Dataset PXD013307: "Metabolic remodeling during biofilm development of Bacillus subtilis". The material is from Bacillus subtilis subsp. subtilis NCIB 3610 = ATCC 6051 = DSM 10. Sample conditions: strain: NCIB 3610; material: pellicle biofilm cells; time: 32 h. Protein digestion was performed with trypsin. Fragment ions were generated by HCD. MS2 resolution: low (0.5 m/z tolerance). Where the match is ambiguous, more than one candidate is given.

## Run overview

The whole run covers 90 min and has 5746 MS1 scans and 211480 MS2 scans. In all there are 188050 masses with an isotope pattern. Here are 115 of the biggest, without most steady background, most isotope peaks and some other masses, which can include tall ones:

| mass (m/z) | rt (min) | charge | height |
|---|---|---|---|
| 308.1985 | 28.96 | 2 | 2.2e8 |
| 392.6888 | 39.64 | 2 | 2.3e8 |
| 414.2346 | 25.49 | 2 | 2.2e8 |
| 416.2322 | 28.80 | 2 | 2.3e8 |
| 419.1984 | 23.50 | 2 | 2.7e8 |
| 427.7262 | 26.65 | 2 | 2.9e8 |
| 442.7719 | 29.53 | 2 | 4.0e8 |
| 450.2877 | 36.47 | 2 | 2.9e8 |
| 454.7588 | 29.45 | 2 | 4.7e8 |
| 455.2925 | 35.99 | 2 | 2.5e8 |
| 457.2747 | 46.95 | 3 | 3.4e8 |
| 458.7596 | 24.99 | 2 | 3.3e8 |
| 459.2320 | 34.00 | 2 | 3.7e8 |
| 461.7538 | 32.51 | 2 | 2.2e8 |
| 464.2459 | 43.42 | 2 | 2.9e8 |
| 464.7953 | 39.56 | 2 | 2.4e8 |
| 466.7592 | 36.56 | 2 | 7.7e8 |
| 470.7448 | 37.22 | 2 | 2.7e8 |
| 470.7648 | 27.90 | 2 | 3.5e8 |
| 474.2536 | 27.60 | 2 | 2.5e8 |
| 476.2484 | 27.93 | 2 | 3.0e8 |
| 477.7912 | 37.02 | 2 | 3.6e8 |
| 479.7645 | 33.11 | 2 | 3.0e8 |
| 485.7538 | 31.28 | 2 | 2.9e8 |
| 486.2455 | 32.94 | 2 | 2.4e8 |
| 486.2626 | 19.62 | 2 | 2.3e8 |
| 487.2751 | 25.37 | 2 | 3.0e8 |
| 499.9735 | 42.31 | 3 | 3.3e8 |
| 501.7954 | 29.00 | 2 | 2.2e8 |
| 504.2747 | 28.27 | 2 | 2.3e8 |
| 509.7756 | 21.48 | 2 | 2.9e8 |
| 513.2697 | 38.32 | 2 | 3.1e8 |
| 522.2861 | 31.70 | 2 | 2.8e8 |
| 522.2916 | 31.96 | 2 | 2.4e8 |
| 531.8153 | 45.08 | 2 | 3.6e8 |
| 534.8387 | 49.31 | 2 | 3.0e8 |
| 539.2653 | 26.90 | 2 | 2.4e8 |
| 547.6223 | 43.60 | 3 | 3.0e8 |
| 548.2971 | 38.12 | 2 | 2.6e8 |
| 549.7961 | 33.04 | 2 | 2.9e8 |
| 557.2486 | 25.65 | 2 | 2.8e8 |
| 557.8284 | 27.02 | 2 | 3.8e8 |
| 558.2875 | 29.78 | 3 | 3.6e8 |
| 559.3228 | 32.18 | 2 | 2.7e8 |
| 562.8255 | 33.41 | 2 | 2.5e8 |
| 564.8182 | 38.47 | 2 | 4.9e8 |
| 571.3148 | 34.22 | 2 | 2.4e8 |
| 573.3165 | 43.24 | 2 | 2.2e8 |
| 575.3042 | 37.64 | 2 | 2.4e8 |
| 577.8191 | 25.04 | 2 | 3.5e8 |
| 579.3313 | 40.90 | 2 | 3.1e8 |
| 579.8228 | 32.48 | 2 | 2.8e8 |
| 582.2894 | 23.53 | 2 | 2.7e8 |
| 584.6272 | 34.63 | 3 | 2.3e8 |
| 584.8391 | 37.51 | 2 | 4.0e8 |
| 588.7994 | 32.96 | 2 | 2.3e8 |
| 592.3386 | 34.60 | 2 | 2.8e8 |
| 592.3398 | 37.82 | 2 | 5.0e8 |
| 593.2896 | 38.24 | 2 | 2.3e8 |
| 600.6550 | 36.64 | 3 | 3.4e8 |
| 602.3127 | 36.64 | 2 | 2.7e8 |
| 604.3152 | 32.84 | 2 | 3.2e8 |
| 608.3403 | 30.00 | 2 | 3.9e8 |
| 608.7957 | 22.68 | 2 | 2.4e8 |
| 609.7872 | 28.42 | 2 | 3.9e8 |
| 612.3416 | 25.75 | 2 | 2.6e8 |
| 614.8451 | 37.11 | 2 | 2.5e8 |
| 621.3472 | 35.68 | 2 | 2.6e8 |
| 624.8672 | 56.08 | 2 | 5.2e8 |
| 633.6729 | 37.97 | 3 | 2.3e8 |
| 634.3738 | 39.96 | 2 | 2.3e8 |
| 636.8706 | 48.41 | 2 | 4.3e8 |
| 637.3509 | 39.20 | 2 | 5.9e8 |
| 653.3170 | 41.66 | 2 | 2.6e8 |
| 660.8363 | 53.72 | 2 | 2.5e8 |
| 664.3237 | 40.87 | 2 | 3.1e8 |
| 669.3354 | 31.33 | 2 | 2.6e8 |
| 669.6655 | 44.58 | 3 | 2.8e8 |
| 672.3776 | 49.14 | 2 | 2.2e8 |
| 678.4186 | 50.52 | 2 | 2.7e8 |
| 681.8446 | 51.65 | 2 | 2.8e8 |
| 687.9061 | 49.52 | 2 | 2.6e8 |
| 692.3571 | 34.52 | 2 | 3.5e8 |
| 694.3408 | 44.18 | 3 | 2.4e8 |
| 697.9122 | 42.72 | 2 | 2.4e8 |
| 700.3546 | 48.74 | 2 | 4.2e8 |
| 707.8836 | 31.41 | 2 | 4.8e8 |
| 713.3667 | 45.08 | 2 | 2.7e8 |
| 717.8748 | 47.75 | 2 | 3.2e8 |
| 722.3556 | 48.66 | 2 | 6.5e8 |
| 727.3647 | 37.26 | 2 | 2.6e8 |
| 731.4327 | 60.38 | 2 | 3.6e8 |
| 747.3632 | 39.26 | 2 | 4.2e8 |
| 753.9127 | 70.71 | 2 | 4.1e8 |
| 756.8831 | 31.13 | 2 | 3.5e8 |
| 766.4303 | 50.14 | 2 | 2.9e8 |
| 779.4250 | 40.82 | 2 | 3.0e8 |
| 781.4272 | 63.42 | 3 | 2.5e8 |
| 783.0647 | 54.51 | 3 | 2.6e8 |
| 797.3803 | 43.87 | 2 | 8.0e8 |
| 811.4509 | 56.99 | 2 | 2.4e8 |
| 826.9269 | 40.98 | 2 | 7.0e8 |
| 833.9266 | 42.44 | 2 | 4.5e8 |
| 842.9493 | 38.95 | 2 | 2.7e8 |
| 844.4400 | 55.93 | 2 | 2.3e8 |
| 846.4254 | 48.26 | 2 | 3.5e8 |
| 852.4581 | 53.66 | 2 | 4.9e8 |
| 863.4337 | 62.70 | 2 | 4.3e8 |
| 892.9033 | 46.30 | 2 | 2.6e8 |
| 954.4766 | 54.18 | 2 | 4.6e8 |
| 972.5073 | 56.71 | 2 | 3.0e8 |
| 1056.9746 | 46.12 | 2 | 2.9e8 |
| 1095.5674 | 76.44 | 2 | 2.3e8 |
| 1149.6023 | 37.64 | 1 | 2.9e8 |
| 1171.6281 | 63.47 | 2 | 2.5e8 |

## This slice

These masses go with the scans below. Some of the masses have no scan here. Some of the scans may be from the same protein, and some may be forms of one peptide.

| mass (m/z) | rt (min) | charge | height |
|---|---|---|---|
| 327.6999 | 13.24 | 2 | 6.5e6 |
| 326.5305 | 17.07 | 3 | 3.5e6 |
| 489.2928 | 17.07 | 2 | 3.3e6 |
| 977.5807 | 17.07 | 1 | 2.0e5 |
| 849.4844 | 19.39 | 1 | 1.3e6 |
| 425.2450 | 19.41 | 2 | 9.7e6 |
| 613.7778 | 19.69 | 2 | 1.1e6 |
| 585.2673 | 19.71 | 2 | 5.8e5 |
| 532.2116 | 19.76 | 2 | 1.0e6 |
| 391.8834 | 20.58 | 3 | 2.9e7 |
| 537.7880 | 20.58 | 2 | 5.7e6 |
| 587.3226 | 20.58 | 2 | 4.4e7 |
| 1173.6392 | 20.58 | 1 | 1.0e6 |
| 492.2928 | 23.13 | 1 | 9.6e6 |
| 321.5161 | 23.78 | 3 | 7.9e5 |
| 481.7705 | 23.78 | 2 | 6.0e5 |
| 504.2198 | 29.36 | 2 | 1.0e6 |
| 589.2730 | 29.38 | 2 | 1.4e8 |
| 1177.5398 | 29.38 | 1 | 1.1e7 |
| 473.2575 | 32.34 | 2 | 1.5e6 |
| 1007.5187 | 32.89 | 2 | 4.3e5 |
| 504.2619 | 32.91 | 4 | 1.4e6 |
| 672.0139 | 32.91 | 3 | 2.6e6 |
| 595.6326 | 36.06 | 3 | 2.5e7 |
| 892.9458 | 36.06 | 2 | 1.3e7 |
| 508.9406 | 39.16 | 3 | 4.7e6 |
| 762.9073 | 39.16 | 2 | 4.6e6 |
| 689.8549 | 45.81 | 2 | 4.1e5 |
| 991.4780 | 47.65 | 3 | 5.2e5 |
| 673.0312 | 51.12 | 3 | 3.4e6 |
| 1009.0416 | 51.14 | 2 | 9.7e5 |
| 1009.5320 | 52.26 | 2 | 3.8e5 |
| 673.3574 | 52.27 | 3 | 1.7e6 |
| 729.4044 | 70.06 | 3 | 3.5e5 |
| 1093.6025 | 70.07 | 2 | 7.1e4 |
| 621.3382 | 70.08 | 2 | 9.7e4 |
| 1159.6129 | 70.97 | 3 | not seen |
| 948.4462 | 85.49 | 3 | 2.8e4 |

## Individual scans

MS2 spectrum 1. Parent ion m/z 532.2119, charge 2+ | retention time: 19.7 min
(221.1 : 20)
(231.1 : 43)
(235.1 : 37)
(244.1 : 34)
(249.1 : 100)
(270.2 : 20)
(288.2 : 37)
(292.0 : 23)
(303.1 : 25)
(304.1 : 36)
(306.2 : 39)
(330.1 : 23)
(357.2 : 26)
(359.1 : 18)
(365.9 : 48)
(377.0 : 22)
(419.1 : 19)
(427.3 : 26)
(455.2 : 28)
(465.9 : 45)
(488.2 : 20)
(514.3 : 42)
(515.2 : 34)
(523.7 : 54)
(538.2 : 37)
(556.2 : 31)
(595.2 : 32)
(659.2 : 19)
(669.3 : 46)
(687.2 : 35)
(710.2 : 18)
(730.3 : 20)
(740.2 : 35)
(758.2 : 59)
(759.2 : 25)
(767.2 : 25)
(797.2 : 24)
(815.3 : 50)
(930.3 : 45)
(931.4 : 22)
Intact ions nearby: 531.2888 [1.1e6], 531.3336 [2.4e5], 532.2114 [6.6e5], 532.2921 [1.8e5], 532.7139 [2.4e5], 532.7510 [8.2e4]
Ions assigned: 249.1 (y2), 306.2 (y3), 377.0 (y4), 221.1 (b2), 455.2 (b4), 556.2 (b5), 687.2 (b6), 758.2 (b7), 815.3 (b8), 930.3 (b9), 465.9 (b9++), 359.1 (y4-H2O), 538.2 (b5-H2O), 740.2 (b7-H2O), 797.2 (b8-H2O), 759.2 (b7 isotope), 931.4 (b9 isotope)
ID: YGPHTMAGDD
Match probability: 0.99
From: Pyruvate dehydrogenase E1 component subunit alpha (pdhA, P21881)

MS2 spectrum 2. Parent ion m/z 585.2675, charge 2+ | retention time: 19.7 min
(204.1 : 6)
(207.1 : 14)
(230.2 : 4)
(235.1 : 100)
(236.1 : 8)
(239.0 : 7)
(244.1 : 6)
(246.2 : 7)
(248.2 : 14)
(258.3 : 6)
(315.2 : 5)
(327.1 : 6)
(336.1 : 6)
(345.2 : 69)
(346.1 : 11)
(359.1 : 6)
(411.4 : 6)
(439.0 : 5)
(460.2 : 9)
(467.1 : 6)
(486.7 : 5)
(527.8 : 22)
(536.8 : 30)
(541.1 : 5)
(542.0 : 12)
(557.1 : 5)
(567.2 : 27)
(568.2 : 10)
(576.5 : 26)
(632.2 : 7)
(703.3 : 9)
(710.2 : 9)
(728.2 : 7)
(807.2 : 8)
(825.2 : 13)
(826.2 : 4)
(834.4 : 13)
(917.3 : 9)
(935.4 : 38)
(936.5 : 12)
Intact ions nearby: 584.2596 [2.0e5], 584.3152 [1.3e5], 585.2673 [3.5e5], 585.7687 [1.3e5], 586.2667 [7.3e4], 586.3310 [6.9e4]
Ions assigned: 248.2 (y2), 345.2 (y3), 460.2 (y4), 632.2 (y6), 703.3 (y7), 834.4 (y8), 935.4 (y9), 536.8 (y10++), 235.1 (b2), 336.1 (b3), 467.1 (b4), 710.2 (b7), 825.2 (b8), 230.2 (y2-H2O), 327.1 (y3-H2O), 557.1 (y5-H2O), 917.3 (y9-H2O), 527.8 (y10-H2O++), 807.2 (b8-H2O), 207.1 (a2), 567.2 (a6), 576.5 (precursor-H2O++), 826.2 (b8 isotope), 936.5 (y9 isotope)
ID: PHTMAGDDPTK
Match probability: 0.99
From: Pyruvate dehydrogenase E1 component subunit alpha (pdhA, P21881)

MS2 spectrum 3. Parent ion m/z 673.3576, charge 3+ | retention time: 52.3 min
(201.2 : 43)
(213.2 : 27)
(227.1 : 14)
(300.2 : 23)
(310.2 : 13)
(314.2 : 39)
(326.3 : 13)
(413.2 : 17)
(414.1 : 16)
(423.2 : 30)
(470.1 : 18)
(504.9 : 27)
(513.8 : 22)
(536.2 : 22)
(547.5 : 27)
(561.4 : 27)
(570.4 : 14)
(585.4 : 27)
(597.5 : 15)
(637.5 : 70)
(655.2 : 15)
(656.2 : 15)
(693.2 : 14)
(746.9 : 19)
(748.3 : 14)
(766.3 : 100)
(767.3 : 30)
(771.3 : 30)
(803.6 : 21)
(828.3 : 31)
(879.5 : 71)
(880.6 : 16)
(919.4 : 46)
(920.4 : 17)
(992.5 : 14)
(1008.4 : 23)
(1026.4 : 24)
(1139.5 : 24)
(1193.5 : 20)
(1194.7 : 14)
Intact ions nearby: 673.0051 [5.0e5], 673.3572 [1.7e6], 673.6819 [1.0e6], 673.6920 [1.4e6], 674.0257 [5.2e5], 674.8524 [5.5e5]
Ions assigned: 423.2 (y3), 536.2 (y4), 637.5 (y5), 766.3 (y6), 879.5 (y7), 992.5 (y8), 547.5 (y9++), 470.1 (b4), 771.3 (b7), 828.3 (b8), 1026.4 (b10), 513.8 (b10++), 1139.5 (b11), 570.4 (b11++), 748.3 (y6-H2O), 504.9 (b10-H2O++), 561.4 (b11-H2O++), 767.3 (y6 isotope), 880.6 (y7 isotope)
ID: ERAIN(+0.98)GEGPTLIETLTFR
Match probability: 0.95
From: Pyruvate dehydrogenase E1 component subunit alpha (pdhA, P21881)

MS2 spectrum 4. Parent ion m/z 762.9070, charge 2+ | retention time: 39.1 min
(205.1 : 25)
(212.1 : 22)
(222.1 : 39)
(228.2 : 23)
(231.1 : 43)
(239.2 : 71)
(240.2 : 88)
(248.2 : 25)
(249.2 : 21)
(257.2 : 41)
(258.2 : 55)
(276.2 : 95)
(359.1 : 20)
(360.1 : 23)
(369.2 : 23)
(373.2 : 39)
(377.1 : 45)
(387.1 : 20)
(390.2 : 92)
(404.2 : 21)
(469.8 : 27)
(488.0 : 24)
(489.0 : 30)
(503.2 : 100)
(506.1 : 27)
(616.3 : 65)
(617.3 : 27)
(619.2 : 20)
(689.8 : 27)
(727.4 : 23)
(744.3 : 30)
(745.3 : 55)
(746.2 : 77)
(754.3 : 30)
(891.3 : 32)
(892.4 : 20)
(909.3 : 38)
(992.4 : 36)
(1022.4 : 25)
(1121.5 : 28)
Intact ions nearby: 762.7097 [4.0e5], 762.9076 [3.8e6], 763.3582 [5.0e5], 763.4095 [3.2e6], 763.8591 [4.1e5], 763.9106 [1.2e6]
Ions assigned: 276.2 (y2), 390.2 (y3), 503.2 (y4), 616.3 (y5), 744.3 (y6), 891.3 (y7), 992.4 (y8), 1121.5 (y9), 257.2 (b2), 404.2 (b3), 909.3 (b7), 1022.4 (b8), 727.4 (y6-NH3), 239.2 (b2-H2O), 240.2 (b2-NH3), 387.1 (b3-NH3), 689.8 (b11++ or y11-H2O++)
ID: KQFETFQILNEK
Match probability: 0.99
From: Pyruvate dehydrogenase E1 component subunit alpha (pdhA, P21881)

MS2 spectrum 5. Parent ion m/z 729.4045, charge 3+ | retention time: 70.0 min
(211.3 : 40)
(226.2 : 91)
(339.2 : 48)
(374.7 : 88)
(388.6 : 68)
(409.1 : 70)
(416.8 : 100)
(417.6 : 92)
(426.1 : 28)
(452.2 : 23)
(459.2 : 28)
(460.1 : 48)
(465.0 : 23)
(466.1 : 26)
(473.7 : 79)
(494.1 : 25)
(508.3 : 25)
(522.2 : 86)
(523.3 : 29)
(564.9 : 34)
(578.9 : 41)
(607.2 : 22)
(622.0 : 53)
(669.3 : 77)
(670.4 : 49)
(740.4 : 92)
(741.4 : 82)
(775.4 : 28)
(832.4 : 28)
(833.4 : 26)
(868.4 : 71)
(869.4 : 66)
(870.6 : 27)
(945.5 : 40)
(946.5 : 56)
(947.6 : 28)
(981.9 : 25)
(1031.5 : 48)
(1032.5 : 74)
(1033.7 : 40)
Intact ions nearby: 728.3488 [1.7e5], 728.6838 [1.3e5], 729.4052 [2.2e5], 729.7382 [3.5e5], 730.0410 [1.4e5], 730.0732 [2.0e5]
Ions assigned: 409.1 (y3), 522.2 (y4), 669.3 (y5), 740.4 (y6), 868.4 (y7), 1031.5 (y8), 339.2 (b3), 452.2 (b4), 775.4 (b6), 832.4 (b7), 416.8 (b7++), 945.5 (b8), 473.7 (b8++), 523.3 (y4 isotope)
ID: PQLIWHGLPLYQAFLFSR
Match probability: 0.99
From: Pyruvate dehydrogenase E1 component subunit alpha (pdhA, P21881)

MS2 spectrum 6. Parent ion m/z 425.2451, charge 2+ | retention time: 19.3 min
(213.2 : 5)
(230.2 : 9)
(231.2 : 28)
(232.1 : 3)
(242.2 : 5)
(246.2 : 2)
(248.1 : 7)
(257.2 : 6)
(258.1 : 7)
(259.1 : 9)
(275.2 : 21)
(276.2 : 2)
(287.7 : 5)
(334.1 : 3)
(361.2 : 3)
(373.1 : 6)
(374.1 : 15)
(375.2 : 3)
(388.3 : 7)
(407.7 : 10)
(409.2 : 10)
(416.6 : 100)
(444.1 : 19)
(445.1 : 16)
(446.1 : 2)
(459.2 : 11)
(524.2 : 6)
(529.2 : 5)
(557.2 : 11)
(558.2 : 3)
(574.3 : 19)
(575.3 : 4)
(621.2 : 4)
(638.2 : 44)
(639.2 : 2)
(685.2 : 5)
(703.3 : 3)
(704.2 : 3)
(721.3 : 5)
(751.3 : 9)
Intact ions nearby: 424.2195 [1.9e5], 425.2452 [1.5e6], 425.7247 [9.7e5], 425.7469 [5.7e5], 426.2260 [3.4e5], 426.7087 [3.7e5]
Ions assigned: 275.2 (y2), 388.3 (y3), 459.2 (y4), 230.2 (y4++), 574.3 (y5), 287.7 (y5++), 721.3 (y6), 361.2 (y6++), 257.2 (y2-H2O), 259.1 (b2-NH3), 373.1 (b3-H2O), 374.1 (b3-NH3), 444.1 (b4-H2O), 685.2 (b6-H2O), 248.1 (a2), 557.2 (b5-H2O or y5-NH3), 416.6 (precursor-H2O++), 375.2 (b3-NH3 isotope)
ID: QFDAIKK
Match probability: 0.99
From: Pyruvate dehydrogenase E1 component subunit alpha (pdhA, P21881)

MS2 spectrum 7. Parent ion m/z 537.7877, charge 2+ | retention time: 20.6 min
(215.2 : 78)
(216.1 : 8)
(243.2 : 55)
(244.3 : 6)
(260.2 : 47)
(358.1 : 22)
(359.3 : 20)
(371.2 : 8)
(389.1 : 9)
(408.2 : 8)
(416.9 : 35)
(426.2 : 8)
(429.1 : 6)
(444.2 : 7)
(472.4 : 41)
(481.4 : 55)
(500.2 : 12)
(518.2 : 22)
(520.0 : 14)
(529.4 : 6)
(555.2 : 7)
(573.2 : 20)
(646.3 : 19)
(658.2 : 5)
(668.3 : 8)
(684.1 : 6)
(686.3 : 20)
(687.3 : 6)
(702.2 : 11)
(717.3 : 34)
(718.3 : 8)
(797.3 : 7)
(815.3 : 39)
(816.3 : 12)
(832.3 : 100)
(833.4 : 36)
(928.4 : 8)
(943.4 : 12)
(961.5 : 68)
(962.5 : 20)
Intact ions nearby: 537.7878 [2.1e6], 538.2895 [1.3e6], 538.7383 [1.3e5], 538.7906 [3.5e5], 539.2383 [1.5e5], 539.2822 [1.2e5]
Ions assigned: 260.2 (y2), 389.1 (y3), 518.2 (y4), 646.3 (y5), 717.3 (y6), 832.3 (y7), 416.9 (y7++), 961.5 (y8), 481.4 (y8++), 243.2 (b2), 358.1 (b3), 429.1 (b4), 686.3 (b6), 815.3 (b7), 928.4 (b8), 371.2 (y3-H2O), 500.2 (y4-H2O), 943.4 (y8-H2O), 668.3 (b6-H2O), 797.3 (b7-H2O), 215.2 (a2), 658.2 (a6), 687.3 (b6 isotope), 718.3 (y6 isotope), 816.3 (b7 isotope), 833.4 (y7 isotope), 962.5 (y8 isotope)
ID: IEDAKEEIK
Match probability: 0.99
From: Pyruvate dehydrogenase E1 component subunit alpha (pdhA, P21881)

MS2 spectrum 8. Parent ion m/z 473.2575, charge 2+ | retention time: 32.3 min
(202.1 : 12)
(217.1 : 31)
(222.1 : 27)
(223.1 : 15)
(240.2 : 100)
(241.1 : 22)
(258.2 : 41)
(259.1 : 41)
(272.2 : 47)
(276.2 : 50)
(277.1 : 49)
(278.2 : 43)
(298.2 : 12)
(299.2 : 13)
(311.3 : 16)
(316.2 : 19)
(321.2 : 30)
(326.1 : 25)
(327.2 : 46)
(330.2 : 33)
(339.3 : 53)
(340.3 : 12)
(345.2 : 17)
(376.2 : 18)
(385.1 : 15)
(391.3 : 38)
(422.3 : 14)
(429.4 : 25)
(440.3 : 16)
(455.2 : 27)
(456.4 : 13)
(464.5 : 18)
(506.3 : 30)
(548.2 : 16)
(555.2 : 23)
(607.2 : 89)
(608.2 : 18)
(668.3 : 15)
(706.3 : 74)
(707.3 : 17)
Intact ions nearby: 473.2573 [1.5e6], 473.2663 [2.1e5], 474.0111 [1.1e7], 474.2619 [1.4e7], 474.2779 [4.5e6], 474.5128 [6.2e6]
Ions assigned: 391.3 (y3), 506.3 (y4), 607.2 (y5), 706.3 (y6), 240.2 (b2), 339.3 (b3), 440.3 (b4), 555.2 (b5), 668.3 (b6), 222.1 (b2-H2O), 321.2 (b3-H2O), 422.3 (b4-H2O), 311.3 (a3), 464.5 (precursor-H2O++), 608.2 (y5 isotope), 707.3 (y6 isotope)
ID: (-17.03)-QKVTDLMK
Match probability: 0.99
From: Pyruvate dehydrogenase E1 component subunit alpha (pdhA, P21881)

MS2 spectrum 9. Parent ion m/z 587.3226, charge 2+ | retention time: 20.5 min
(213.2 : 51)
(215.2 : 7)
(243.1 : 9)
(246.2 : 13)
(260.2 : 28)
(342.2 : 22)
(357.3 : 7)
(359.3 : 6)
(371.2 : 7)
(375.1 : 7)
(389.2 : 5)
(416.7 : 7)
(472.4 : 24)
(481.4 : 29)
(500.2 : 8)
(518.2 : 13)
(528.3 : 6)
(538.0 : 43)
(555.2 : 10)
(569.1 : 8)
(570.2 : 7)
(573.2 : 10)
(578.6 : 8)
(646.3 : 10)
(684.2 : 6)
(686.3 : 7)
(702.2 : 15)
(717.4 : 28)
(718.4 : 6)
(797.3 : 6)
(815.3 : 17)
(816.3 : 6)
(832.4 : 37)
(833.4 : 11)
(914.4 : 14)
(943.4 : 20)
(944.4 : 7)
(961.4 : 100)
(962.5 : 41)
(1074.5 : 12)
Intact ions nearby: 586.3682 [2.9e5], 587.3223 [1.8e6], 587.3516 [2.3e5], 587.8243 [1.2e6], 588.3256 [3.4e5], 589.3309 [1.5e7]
Relative to scan 7, this peptide measures about 99.07 Da heavier. The two peak together, so the shorter may have broken off the longer in the ion source. Recurring here: scan 7's y3, y4, y5, y6, y7, y7++, y8 and y8++. Moved by the same mass: that scan's b2 to 342.2 (b3 here), b4 to 528.3 (b5 here), b7 to 914.4 (b8 here).
Ions assigned: 260.2 (y2), 389.2 (y3), 518.2 (y4), 646.3 (y5), 717.4 (y6), 359.3 (y6++), 832.4 (y7), 416.7 (y7++), 961.4 (y8), 481.4 (y8++), 1074.5 (y9), 538.0 (y9++), 213.2 (b2), 342.2 (b3), 528.3 (b5), 914.4 (b8), 243.1 (y2-NH3), 371.2 (y3-H2O), 815.3 (y7-NH3), 943.4 (y8-H2O), 472.4 (y8-H2O++), 718.4 (y6 isotope), 816.3 (y7-NH3 isotope), 833.4 (y7 isotope), 962.5 (y8 isotope)
ID: VIEDAKEEIK
Match probability: 0.99
From: Pyruvate dehydrogenase E1 component subunit alpha (pdhA, P21881)

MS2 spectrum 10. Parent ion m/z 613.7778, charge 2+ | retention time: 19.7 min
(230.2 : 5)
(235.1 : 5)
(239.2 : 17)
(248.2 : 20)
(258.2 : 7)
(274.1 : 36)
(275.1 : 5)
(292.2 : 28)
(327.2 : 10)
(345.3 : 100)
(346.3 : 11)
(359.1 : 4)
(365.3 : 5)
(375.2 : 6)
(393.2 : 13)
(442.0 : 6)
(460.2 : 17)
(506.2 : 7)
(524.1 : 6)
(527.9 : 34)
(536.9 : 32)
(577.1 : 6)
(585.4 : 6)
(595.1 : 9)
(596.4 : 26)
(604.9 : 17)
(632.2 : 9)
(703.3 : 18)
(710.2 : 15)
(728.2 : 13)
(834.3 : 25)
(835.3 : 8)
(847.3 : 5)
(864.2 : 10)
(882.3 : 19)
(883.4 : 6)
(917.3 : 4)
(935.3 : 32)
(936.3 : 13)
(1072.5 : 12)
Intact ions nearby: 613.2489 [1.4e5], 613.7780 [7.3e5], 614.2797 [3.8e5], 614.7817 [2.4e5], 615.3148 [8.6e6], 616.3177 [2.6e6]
Relative to scan 2, this peptide measures about 57.02 Da heavier. The two peak together, so the shorter may have broken off the longer in the ion source. Shared peaks include that scan's y2, y3, y4, y6, y7, y8, y9 and y10++. Shifted by that mass: scan 2's b2 to 292.2 (b3 here), b3 to 393.2 (b4 here), b4 to 524.1 (b5 here), b8 to 882.3 (b9 here).
Ions assigned: 248.2 (y2), 345.3 (y3), 460.2 (y4), 632.2 (y6), 703.3 (y7), 834.3 (y8), 935.3 (y9), 1072.5 (y10), 536.9 (y10++), 585.4 (y11++), 292.2 (b3), 393.2 (b4), 524.1 (b5), 595.1 (b6), 882.3 (b9), 230.2 (y2-H2O), 327.2 (y3-H2O), 917.3 (y9-H2O), 527.9 (y10-H2O++), 274.1 (b3-H2O), 375.2 (b4-H2O), 506.2 (b5-H2O), 577.1 (b6-H2O), 864.2 (b9-H2O), 365.3 (a4), 604.9 (precursor-H2O++), 835.3 (y8 isotope), 883.4 (b9 isotope), 936.3 (y9 isotope)
ID: GPHTMAGDDPTK
Match probability: 0.99
From: Pyruvate dehydrogenase E1 component subunit alpha (pdhA, P21881)

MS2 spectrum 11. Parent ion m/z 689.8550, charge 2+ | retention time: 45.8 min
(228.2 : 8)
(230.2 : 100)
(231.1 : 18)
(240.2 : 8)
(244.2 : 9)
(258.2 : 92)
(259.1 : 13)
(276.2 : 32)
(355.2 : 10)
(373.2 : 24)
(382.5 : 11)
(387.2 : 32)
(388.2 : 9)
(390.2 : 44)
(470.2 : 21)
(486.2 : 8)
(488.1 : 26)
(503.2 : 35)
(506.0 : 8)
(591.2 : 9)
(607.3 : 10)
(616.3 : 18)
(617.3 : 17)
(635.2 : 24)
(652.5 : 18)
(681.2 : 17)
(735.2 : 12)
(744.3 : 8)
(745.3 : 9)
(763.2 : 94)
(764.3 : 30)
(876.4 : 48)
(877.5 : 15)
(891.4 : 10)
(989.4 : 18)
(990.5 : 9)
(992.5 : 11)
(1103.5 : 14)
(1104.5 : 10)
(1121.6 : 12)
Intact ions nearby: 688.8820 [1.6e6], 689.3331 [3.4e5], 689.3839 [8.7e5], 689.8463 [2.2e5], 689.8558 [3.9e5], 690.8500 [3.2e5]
Ions assigned: 276.2 (y2), 390.2 (y3), 503.2 (y4), 616.3 (y5), 744.3 (y6), 891.4 (y7), 992.5 (y8), 387.2 (b3), 488.1 (b4), 635.2 (b5), 763.2 (b6), 876.4 (b7), 989.4 (b8), 486.2 (y4-NH3), 258.2 (b2-H2O), 470.2 (b4-H2O), 745.3 (b6-H2O), 607.3 (a5), 373.2 (y3-NH3 or y6++), 1103.5 (y9 or b9), 388.2 (b3 isotope), 764.3 (b6 isotope), 877.5 (b7 isotope), 990.5 (b8 isotope)
ID: QFE(-18.01)TFQILNEK
Match probability: 0.30
Also possible: QFET(-18.01)FQILNEK (confidence 0.10); none of these (confidence 0.60)
From: Pyruvate dehydrogenase E1 component subunit alpha (pdhA, P21881), if the peptide is right

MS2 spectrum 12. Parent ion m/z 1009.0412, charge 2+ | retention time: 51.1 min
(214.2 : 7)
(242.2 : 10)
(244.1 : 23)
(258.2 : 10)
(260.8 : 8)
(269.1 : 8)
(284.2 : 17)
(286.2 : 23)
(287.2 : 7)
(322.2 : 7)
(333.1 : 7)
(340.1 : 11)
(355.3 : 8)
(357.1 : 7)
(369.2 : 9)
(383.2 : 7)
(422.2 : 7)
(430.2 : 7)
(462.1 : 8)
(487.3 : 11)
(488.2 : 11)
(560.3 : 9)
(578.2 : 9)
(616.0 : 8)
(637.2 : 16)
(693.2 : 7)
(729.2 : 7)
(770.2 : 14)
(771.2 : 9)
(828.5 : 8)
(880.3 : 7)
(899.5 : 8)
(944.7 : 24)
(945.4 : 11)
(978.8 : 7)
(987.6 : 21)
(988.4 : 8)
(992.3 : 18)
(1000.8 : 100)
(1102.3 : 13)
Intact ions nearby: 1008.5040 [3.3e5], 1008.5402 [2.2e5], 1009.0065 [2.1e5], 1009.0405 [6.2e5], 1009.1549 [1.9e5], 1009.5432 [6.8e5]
Ions assigned: 322.2 (y2), 637.2 (y5), 992.3 (y8), 944.7 (y17++), 286.2 (b2), 357.1 (b3), 770.2 (b7), 269.1 (b2-NH3), 340.1 (b3-NH3), 258.2 (a2), 1000.8 (precursor-NH3++), 771.2 (b7 isotope)
ID: ERAINGEGPTLIETLTFR
Match probability: 0.90
From: Pyruvate dehydrogenase E1 component subunit alpha (pdhA, P21881)

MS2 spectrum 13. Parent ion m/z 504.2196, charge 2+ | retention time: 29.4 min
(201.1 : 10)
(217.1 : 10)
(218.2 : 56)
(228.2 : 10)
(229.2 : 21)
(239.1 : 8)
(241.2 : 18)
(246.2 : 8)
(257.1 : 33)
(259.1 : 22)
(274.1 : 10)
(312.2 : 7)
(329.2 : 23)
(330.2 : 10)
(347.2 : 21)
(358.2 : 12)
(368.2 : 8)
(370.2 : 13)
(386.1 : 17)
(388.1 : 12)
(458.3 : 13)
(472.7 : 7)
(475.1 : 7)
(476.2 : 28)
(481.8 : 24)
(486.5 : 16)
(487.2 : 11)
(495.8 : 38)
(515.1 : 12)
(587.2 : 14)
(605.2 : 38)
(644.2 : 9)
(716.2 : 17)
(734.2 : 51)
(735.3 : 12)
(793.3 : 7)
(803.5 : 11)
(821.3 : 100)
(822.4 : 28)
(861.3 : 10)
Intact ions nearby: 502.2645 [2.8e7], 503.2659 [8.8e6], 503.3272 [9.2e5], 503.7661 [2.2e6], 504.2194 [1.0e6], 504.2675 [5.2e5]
Ions assigned: 218.2 (y2), 347.2 (y3), 476.2 (y4), 605.2 (y5), 734.2 (y6), 821.3 (y7), 274.1 (b2), 861.3 (b7), 587.2 (y5-H2O), 716.2 (y6-H2O), 246.2 (a2), 735.3 (y6 isotope), 822.4 (y7 isotope)
ID: WSEEEEAK
Match probability: 0.99
From: Pyruvate dehydrogenase E1 component subunit alpha (pdhA, P21881)

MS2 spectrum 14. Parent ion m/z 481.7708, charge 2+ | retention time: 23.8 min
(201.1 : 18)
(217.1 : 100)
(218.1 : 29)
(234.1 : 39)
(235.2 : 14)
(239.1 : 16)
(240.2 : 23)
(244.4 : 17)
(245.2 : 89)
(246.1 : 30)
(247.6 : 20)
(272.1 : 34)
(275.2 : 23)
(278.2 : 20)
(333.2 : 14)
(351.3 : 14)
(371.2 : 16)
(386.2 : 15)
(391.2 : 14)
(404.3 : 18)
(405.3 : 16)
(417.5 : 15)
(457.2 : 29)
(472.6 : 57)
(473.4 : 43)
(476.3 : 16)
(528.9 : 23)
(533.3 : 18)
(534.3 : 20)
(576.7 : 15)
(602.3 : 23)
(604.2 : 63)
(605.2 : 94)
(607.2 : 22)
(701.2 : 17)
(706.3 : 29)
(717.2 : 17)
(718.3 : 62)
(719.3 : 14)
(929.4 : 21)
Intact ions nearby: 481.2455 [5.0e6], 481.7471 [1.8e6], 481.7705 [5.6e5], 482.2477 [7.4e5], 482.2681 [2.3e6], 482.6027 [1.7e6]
Compared with scan 8, the neutral mass is about 17.03 Da heavier. Recurring here: scan 8's y3, y5 and y6. Shifted by that mass: that scan's b4 to 457.2.
Ions assigned: 278.2 (y2), 391.2 (y3), 607.2 (y5), 706.3 (y6), 457.2 (b4), 239.1 (b2-H2O), 240.2 (b2-NH3), 472.6 (precursor-H2O++)
ID: QKVTDLMK
Match probability: 0.99
From: Pyruvate dehydrogenase E1 component subunit alpha (pdhA, P21881)

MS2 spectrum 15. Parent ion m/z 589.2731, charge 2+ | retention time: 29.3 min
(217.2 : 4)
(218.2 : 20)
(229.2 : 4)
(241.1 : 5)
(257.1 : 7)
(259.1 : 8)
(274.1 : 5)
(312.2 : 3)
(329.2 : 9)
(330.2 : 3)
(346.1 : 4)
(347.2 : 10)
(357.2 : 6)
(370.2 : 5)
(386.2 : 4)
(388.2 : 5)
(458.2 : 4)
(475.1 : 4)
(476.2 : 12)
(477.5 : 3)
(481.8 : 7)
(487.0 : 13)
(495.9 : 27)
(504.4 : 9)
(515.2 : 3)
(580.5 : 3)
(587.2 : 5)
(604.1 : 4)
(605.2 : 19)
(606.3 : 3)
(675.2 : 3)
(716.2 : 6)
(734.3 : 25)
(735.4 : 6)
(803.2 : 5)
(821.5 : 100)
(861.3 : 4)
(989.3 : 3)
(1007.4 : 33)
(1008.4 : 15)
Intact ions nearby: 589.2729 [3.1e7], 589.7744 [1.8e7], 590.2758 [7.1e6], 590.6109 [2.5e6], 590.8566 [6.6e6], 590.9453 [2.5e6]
Relative to scan 13, the neutral mass is about 170.11 Da heavier. The two peak together, so the shorter may have broken off the longer in the ion source. The peaks in common include scan 13's y2, y3, y4, y5, y6 and y7.
Ions assigned: 218.2 (y2), 347.2 (y3), 476.2 (y4), 605.2 (y5), 734.3 (y6), 821.5 (y7), 1007.4 (y8), 504.4 (y8++), 357.2 (b3), 458.2 (y4-H2O), 587.2 (y5-H2O), 716.2 (y6-H2O), 989.3 (y8-H2O), 329.2 (a3 or y3-H2O), 606.3 (y5 isotope), 735.4 (y6 isotope), 1008.4 (y8 isotope)
ID: GLWSEEEEAK
Match probability: 0.99
From: Pyruvate dehydrogenase E1 component subunit alpha (pdhA, P21881)

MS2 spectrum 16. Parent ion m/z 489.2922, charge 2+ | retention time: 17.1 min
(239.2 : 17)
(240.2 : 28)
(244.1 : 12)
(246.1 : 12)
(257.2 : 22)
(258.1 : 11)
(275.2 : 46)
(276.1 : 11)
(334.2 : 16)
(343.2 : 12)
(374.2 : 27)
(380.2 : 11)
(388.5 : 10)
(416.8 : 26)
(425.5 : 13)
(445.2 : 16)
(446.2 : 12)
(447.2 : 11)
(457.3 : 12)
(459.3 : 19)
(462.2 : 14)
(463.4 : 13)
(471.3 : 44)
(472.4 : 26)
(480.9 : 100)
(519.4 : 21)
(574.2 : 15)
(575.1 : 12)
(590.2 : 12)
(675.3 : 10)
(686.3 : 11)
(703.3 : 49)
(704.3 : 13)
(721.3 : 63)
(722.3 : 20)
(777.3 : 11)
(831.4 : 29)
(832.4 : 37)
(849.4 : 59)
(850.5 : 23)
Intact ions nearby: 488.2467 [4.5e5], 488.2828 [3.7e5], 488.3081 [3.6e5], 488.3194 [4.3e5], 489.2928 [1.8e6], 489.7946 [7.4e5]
Relative to scan 6, the neutral mass is about 128.09 Da heavier. The peaks in common include that scan's y2, y3, y4, y5 and y6. Moved by the same mass, divided by the ion's charge: scan 6's y6++ to 425.5 (y7++ here).
Ions assigned: 275.2 (y2), 388.5 (y3), 459.3 (y4), 574.2 (y5), 721.3 (y6), 849.4 (y7), 425.5 (y7++), 519.4 (b4), 590.2 (b5), 703.3 (b6), 831.4 (b7), 239.2 (b2-H2O), 240.2 (b2-NH3), 686.3 (b6-NH3), 257.2 (b2 or y2-H2O), 704.3 (b6 isotope), 722.3 (y6 isotope), 850.5 (y7 isotope)
ID: KQFDAIKK
Match probability: 0.99
From: Pyruvate dehydrogenase E1 component subunit alpha (pdhA, P21881)

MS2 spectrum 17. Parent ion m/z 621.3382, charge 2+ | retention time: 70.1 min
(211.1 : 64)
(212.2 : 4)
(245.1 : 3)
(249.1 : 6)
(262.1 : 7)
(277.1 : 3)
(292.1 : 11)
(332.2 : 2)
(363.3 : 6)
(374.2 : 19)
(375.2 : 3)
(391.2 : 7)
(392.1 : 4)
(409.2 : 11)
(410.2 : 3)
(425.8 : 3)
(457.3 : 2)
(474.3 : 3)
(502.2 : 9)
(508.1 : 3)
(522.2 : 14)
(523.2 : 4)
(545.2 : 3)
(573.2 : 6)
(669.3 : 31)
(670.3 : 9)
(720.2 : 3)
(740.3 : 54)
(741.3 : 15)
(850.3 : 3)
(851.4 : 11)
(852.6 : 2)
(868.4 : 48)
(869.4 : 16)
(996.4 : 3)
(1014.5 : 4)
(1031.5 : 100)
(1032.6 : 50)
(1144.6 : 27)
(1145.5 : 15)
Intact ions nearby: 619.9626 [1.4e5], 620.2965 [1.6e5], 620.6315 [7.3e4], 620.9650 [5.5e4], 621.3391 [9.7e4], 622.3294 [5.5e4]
Against scan 5, the neutral mass is about 944.53 Da lighter. Shared peaks include that scan's y3, y4, y5, y6, y7 and y8.
Ions assigned: 262.1 (y2), 409.2 (y3), 522.2 (y4), 669.3 (y5), 740.3 (y6), 868.4 (y7), 1031.5 (y8), 1144.6 (y9), 211.1 (b2), 374.2 (b3), 502.2 (b4), 573.2 (b5), 245.1 (y2-NH3), 391.2 (y3-H2O), 851.4 (y7-NH3), 1014.5 (y8-NH3), 474.3 (a4), 545.2 (a5), 375.2 (b3 isotope), 410.2 (y3 isotope), 523.2 (y4 isotope), 670.3 (y5 isotope), 741.3 (y6 isotope), 852.6 (y7-NH3 isotope), 869.4 (y7 isotope), 1032.6 (y8 isotope), 1145.5 (y9 isotope)
ID: PLYQAFLFSR
Match probability: 0.99
From: Pyruvate dehydrogenase E1 component subunit alpha (pdhA, P21881)

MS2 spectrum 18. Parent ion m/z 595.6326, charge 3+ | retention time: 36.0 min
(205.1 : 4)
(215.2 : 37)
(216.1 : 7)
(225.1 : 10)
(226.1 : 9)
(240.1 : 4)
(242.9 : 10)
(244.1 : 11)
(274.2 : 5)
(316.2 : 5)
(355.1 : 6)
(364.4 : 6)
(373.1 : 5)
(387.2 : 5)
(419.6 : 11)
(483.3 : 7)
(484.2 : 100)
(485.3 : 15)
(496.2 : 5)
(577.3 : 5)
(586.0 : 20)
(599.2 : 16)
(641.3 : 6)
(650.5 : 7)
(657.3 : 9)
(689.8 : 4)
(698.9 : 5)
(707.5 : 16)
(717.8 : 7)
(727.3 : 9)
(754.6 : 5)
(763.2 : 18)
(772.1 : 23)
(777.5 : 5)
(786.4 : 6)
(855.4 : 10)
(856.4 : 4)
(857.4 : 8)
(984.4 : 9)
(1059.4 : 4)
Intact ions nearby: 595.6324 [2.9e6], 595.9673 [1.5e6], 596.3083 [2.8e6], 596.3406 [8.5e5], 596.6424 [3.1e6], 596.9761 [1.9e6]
Ions assigned: 274.2 (y2), 387.2 (y3), 484.2 (y4), 599.2 (y5), 727.3 (y6), 855.4 (y7), 984.4 (y8), 586.0 (y9++), 650.5 (y10++), 707.5 (y11++), 772.1 (y12++), 641.3 (y10-H2O++), 225.1 (b2-H2O), 215.2 (a2), 242.9 (b2 or y4++), 485.3 (y4 isotope), 856.4 (y7 isotope)
ID: EIENEWEQKDPLVR
Match probability: 0.99
From: Pyruvate dehydrogenase E1 component subunit alpha (pdhA, P21881)

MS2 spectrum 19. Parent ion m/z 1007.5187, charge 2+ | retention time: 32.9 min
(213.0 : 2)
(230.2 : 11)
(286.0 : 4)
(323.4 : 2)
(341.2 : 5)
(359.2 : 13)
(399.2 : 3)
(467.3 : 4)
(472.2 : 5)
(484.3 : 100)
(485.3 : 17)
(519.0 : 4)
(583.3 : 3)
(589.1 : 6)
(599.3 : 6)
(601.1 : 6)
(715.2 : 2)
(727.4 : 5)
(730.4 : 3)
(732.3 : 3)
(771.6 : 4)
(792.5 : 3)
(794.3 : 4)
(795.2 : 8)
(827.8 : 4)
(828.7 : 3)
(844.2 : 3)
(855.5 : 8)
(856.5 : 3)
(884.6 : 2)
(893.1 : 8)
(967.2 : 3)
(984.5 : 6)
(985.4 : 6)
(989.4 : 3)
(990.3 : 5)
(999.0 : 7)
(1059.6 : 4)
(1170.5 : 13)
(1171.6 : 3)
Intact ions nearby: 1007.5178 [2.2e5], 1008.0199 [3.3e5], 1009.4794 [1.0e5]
Relative to scan 18, this peptide measures about 229.15 Da heavier. Shared peaks include scan 18's y4, y5, y6, y7 and y8.
Ions assigned: 484.3 (y4), 599.3 (y5), 727.4 (y6), 855.5 (y7), 984.5 (y8), 1170.5 (y9), 893.1 (y14++), 230.2 (b2), 359.2 (b3), 472.2 (b4), 601.1 (b5), 715.2 (b6), 844.2 (b7), 467.3 (y4-NH3), 213.0 (b2-NH3), 341.2 (b3-H2O), 583.3 (b5-H2O), 485.3 (y4 isotope), 856.5 (y7 isotope), 1171.6 (y9 isotope)
ID: TKEIENEWEQKDPLVR
Match probability: 0.99
From: Pyruvate dehydrogenase E1 component subunit alpha (pdhA, P21881)

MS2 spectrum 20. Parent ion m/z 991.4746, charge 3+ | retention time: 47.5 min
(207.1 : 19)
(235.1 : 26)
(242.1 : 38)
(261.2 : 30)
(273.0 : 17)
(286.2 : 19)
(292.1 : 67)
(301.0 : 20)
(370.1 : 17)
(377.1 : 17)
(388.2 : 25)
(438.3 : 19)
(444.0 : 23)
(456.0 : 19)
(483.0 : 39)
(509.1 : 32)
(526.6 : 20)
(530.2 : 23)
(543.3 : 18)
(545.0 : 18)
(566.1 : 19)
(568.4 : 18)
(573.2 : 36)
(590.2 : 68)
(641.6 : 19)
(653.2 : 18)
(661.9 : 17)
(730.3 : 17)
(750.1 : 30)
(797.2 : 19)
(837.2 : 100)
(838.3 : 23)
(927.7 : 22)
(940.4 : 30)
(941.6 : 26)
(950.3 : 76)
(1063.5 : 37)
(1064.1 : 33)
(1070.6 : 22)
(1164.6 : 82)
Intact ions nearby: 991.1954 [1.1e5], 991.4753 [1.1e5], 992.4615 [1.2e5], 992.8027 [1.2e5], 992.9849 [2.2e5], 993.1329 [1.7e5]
Ions assigned: 438.3 (y4), 509.1 (y5), 1070.6 (y10), 370.1 (b4), 242.1 (b5++), 797.2 (b17++), 292.1 (y2-H2O), 730.3 (b7-NH3 or b16-H2O++)
ID: KAVAITYTGDGGASQGDFYEGIN(+0.98)FAGAYK
Match probability: 0.55
Also possible: KAVAITYTGDGGASQGDFYEGINFAGAYK isolated at M+1 (confidence 0.15); KAVAITYTGDGGASQ(+0.98)GDFYEGINFAGAYK (confidence 0.05); none of these (confidence 0.25)
From: Pyruvate dehydrogenase E1 component subunit alpha (pdhA, P21881), if the peptide is right

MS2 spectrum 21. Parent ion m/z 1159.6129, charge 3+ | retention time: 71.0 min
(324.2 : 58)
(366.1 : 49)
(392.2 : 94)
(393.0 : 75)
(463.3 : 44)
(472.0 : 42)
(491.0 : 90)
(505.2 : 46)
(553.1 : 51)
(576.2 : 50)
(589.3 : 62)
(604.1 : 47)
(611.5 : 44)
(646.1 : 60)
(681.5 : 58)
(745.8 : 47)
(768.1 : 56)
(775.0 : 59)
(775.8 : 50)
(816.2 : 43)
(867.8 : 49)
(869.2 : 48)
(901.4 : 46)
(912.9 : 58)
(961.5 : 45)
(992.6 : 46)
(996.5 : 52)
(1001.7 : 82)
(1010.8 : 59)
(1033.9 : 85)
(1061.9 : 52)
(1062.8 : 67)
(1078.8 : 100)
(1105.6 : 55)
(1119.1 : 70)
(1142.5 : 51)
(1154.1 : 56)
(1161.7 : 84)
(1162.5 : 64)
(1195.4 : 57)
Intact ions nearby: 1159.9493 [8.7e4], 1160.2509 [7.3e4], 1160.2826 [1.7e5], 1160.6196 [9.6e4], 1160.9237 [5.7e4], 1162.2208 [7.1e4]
Ions assigned: 867.8 (y14++), 996.5 (y25+++), 392.2 (b3), 1033.9 (b17++)
ID: EDFVLPGYRDVPQLIWHGLPLYQAFLFSR
Match probability: 0.45
Also possible: none of these (confidence 0.55)
From: Pyruvate dehydrogenase E1 component subunit alpha (pdhA, P21881), if the peptide is right

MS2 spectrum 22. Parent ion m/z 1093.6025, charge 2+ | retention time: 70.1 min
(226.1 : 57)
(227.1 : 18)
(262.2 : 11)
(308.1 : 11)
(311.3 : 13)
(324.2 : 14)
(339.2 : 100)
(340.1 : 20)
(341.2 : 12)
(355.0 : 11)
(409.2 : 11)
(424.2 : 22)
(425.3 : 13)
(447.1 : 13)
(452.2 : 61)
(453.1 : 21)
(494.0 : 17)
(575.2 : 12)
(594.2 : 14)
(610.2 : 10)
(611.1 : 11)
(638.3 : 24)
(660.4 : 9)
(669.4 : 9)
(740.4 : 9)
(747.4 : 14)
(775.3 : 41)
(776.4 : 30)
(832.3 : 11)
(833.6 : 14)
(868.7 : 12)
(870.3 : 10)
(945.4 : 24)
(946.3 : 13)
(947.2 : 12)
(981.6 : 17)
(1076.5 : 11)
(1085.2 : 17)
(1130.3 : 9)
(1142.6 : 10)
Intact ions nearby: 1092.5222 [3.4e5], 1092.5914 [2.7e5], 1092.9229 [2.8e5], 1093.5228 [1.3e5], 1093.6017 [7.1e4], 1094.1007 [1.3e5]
The same neutral mass as scan 5, at another charge and at about the same time. Shared peaks include that scan's b3, b4, b6, b7, b8, y3, y5 and y6.
Ions assigned: 262.2 (y2), 409.2 (y3), 669.4 (y5), 740.4 (y6), 226.1 (b2), 339.2 (b3), 452.2 (b4), 638.3 (b5), 775.3 (b6), 832.3 (b7), 945.4 (b8), 311.3 (a3), 424.2 (a4), 610.2 (a5), 747.4 (a6), 453.1 (b4 isotope), 946.3 (b8 isotope)
ID: PQLIWHGLPLYQAFLFSR
Match probability: 0.99
From: Pyruvate dehydrogenase E1 component subunit alpha (pdhA, P21881)

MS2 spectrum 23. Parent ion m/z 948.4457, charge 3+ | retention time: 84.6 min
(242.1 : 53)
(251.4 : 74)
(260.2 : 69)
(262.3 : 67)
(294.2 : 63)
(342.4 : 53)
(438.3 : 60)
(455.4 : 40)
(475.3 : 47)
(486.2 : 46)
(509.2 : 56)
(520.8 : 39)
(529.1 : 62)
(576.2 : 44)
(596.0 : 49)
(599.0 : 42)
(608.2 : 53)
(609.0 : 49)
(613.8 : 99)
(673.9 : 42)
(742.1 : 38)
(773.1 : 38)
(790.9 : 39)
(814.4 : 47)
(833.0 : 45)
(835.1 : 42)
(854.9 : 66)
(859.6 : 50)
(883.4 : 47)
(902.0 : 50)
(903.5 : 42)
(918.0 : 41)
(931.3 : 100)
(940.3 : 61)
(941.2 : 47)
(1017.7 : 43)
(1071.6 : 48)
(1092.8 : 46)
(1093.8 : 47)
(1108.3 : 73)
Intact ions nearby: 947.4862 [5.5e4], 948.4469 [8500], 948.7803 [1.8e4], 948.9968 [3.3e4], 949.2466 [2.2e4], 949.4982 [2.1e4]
Ions assigned: 438.3 (y4), 509.2 (y5), 883.4 (y8), 940.3 (y9), 242.1 (b3), 941.2 (y9 isotope)
ID: AVAITYTGDGGASQGDFYEGINFAGAYK
Match probability: 0.60
Also possible: none of these (confidence 0.40)
From: Pyruvate dehydrogenase E1 component subunit alpha (pdhA, P21881), if the peptide is right

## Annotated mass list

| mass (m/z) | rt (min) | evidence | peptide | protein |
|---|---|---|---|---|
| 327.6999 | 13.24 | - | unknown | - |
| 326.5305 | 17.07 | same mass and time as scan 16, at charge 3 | KQFDAIKK | pdhA |
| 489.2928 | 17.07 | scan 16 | KQFDAIKK | pdhA |
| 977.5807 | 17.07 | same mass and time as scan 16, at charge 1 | KQFDAIKK | pdhA |
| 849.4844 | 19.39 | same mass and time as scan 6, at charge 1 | QFDAIKK | pdhA |
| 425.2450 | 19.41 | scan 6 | QFDAIKK | pdhA |
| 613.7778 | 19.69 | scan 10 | GPHTMAGDDPTK | pdhA |
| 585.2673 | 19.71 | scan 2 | PHTMAGDDPTK | pdhA |
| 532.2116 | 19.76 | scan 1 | YGPHTMAGDD | pdhA |
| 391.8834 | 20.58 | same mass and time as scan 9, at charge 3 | VIEDAKEEIK | pdhA |
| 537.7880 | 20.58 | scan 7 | IEDAKEEIK | pdhA |
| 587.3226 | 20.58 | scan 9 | VIEDAKEEIK | pdhA |
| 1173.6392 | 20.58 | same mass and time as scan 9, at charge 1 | VIEDAKEEIK | pdhA |
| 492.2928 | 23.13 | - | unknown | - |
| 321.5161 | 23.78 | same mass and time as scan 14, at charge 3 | QKVTDLMK | pdhA |
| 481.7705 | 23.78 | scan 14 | QKVTDLMK | pdhA |
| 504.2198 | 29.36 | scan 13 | WSEEEEAK | pdhA |
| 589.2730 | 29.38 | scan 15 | GLWSEEEEAK | pdhA |
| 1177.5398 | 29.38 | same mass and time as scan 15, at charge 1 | GLWSEEEEAK | pdhA |
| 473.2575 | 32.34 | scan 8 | (-17.03)-QKVTDLMK | pdhA |
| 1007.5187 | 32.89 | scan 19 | TKEIENEWEQKDPLVR | pdhA |
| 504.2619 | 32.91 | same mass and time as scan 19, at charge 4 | TKEIENEWEQKDPLVR | pdhA |
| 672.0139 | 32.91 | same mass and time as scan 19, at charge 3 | TKEIENEWEQKDPLVR | pdhA |
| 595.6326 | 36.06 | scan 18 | EIENEWEQKDPLVR | pdhA |
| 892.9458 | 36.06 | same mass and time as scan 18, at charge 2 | EIENEWEQKDPLVR | pdhA |
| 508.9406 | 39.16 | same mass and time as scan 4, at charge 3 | KQFETFQILNEK | pdhA |
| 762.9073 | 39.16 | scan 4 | KQFETFQILNEK | pdhA |
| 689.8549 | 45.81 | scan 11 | QFE(-18.01)TFQILNEK (only a guess) | pdhA, if the peptide is right |
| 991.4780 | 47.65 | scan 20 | KAVAITYTGDGGASQGDFYEGIN(+0.98)FAGAYK (uncertain) | pdhA, if the peptide is right |
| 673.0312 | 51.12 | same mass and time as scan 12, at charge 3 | ERAINGEGPTLIETLTFR | pdhA |
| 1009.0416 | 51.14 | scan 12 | ERAINGEGPTLIETLTFR | pdhA |
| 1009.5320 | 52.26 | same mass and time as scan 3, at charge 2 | ERAIN(+0.98)GEGPTLIETLTFR | pdhA |
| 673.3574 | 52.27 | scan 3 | ERAIN(+0.98)GEGPTLIETLTFR | pdhA |
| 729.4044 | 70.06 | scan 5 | PQLIWHGLPLYQAFLFSR | pdhA |
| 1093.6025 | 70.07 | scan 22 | PQLIWHGLPLYQAFLFSR | pdhA |
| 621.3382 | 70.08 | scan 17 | PLYQAFLFSR | pdhA |
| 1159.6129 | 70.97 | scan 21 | EDFVLPGYRDVPQLIWHGLPLYQAFLFSR (only a guess) | pdhA, if the peptide is right |
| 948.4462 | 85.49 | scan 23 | AVAITYTGDGGASQGDFYEGINFAGAYK (uncertain) | pdhA, if the peptide is right |

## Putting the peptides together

- Scans 1, 2, 3, 4, 5, 6, 7, 8, 9, 10, 12, 13, 14, 15, 16, 17, 18, 19 and 22: 16 peptides of Pyruvate dehydrogenase E1 component subunit alpha (pdhA, P21881). These scans cover residues 14-32, 109-126, 253-283, 286-301, 310-329 and 341-348 of its 371 residues. Scans 11, 20, 21 and 23 may belong here too.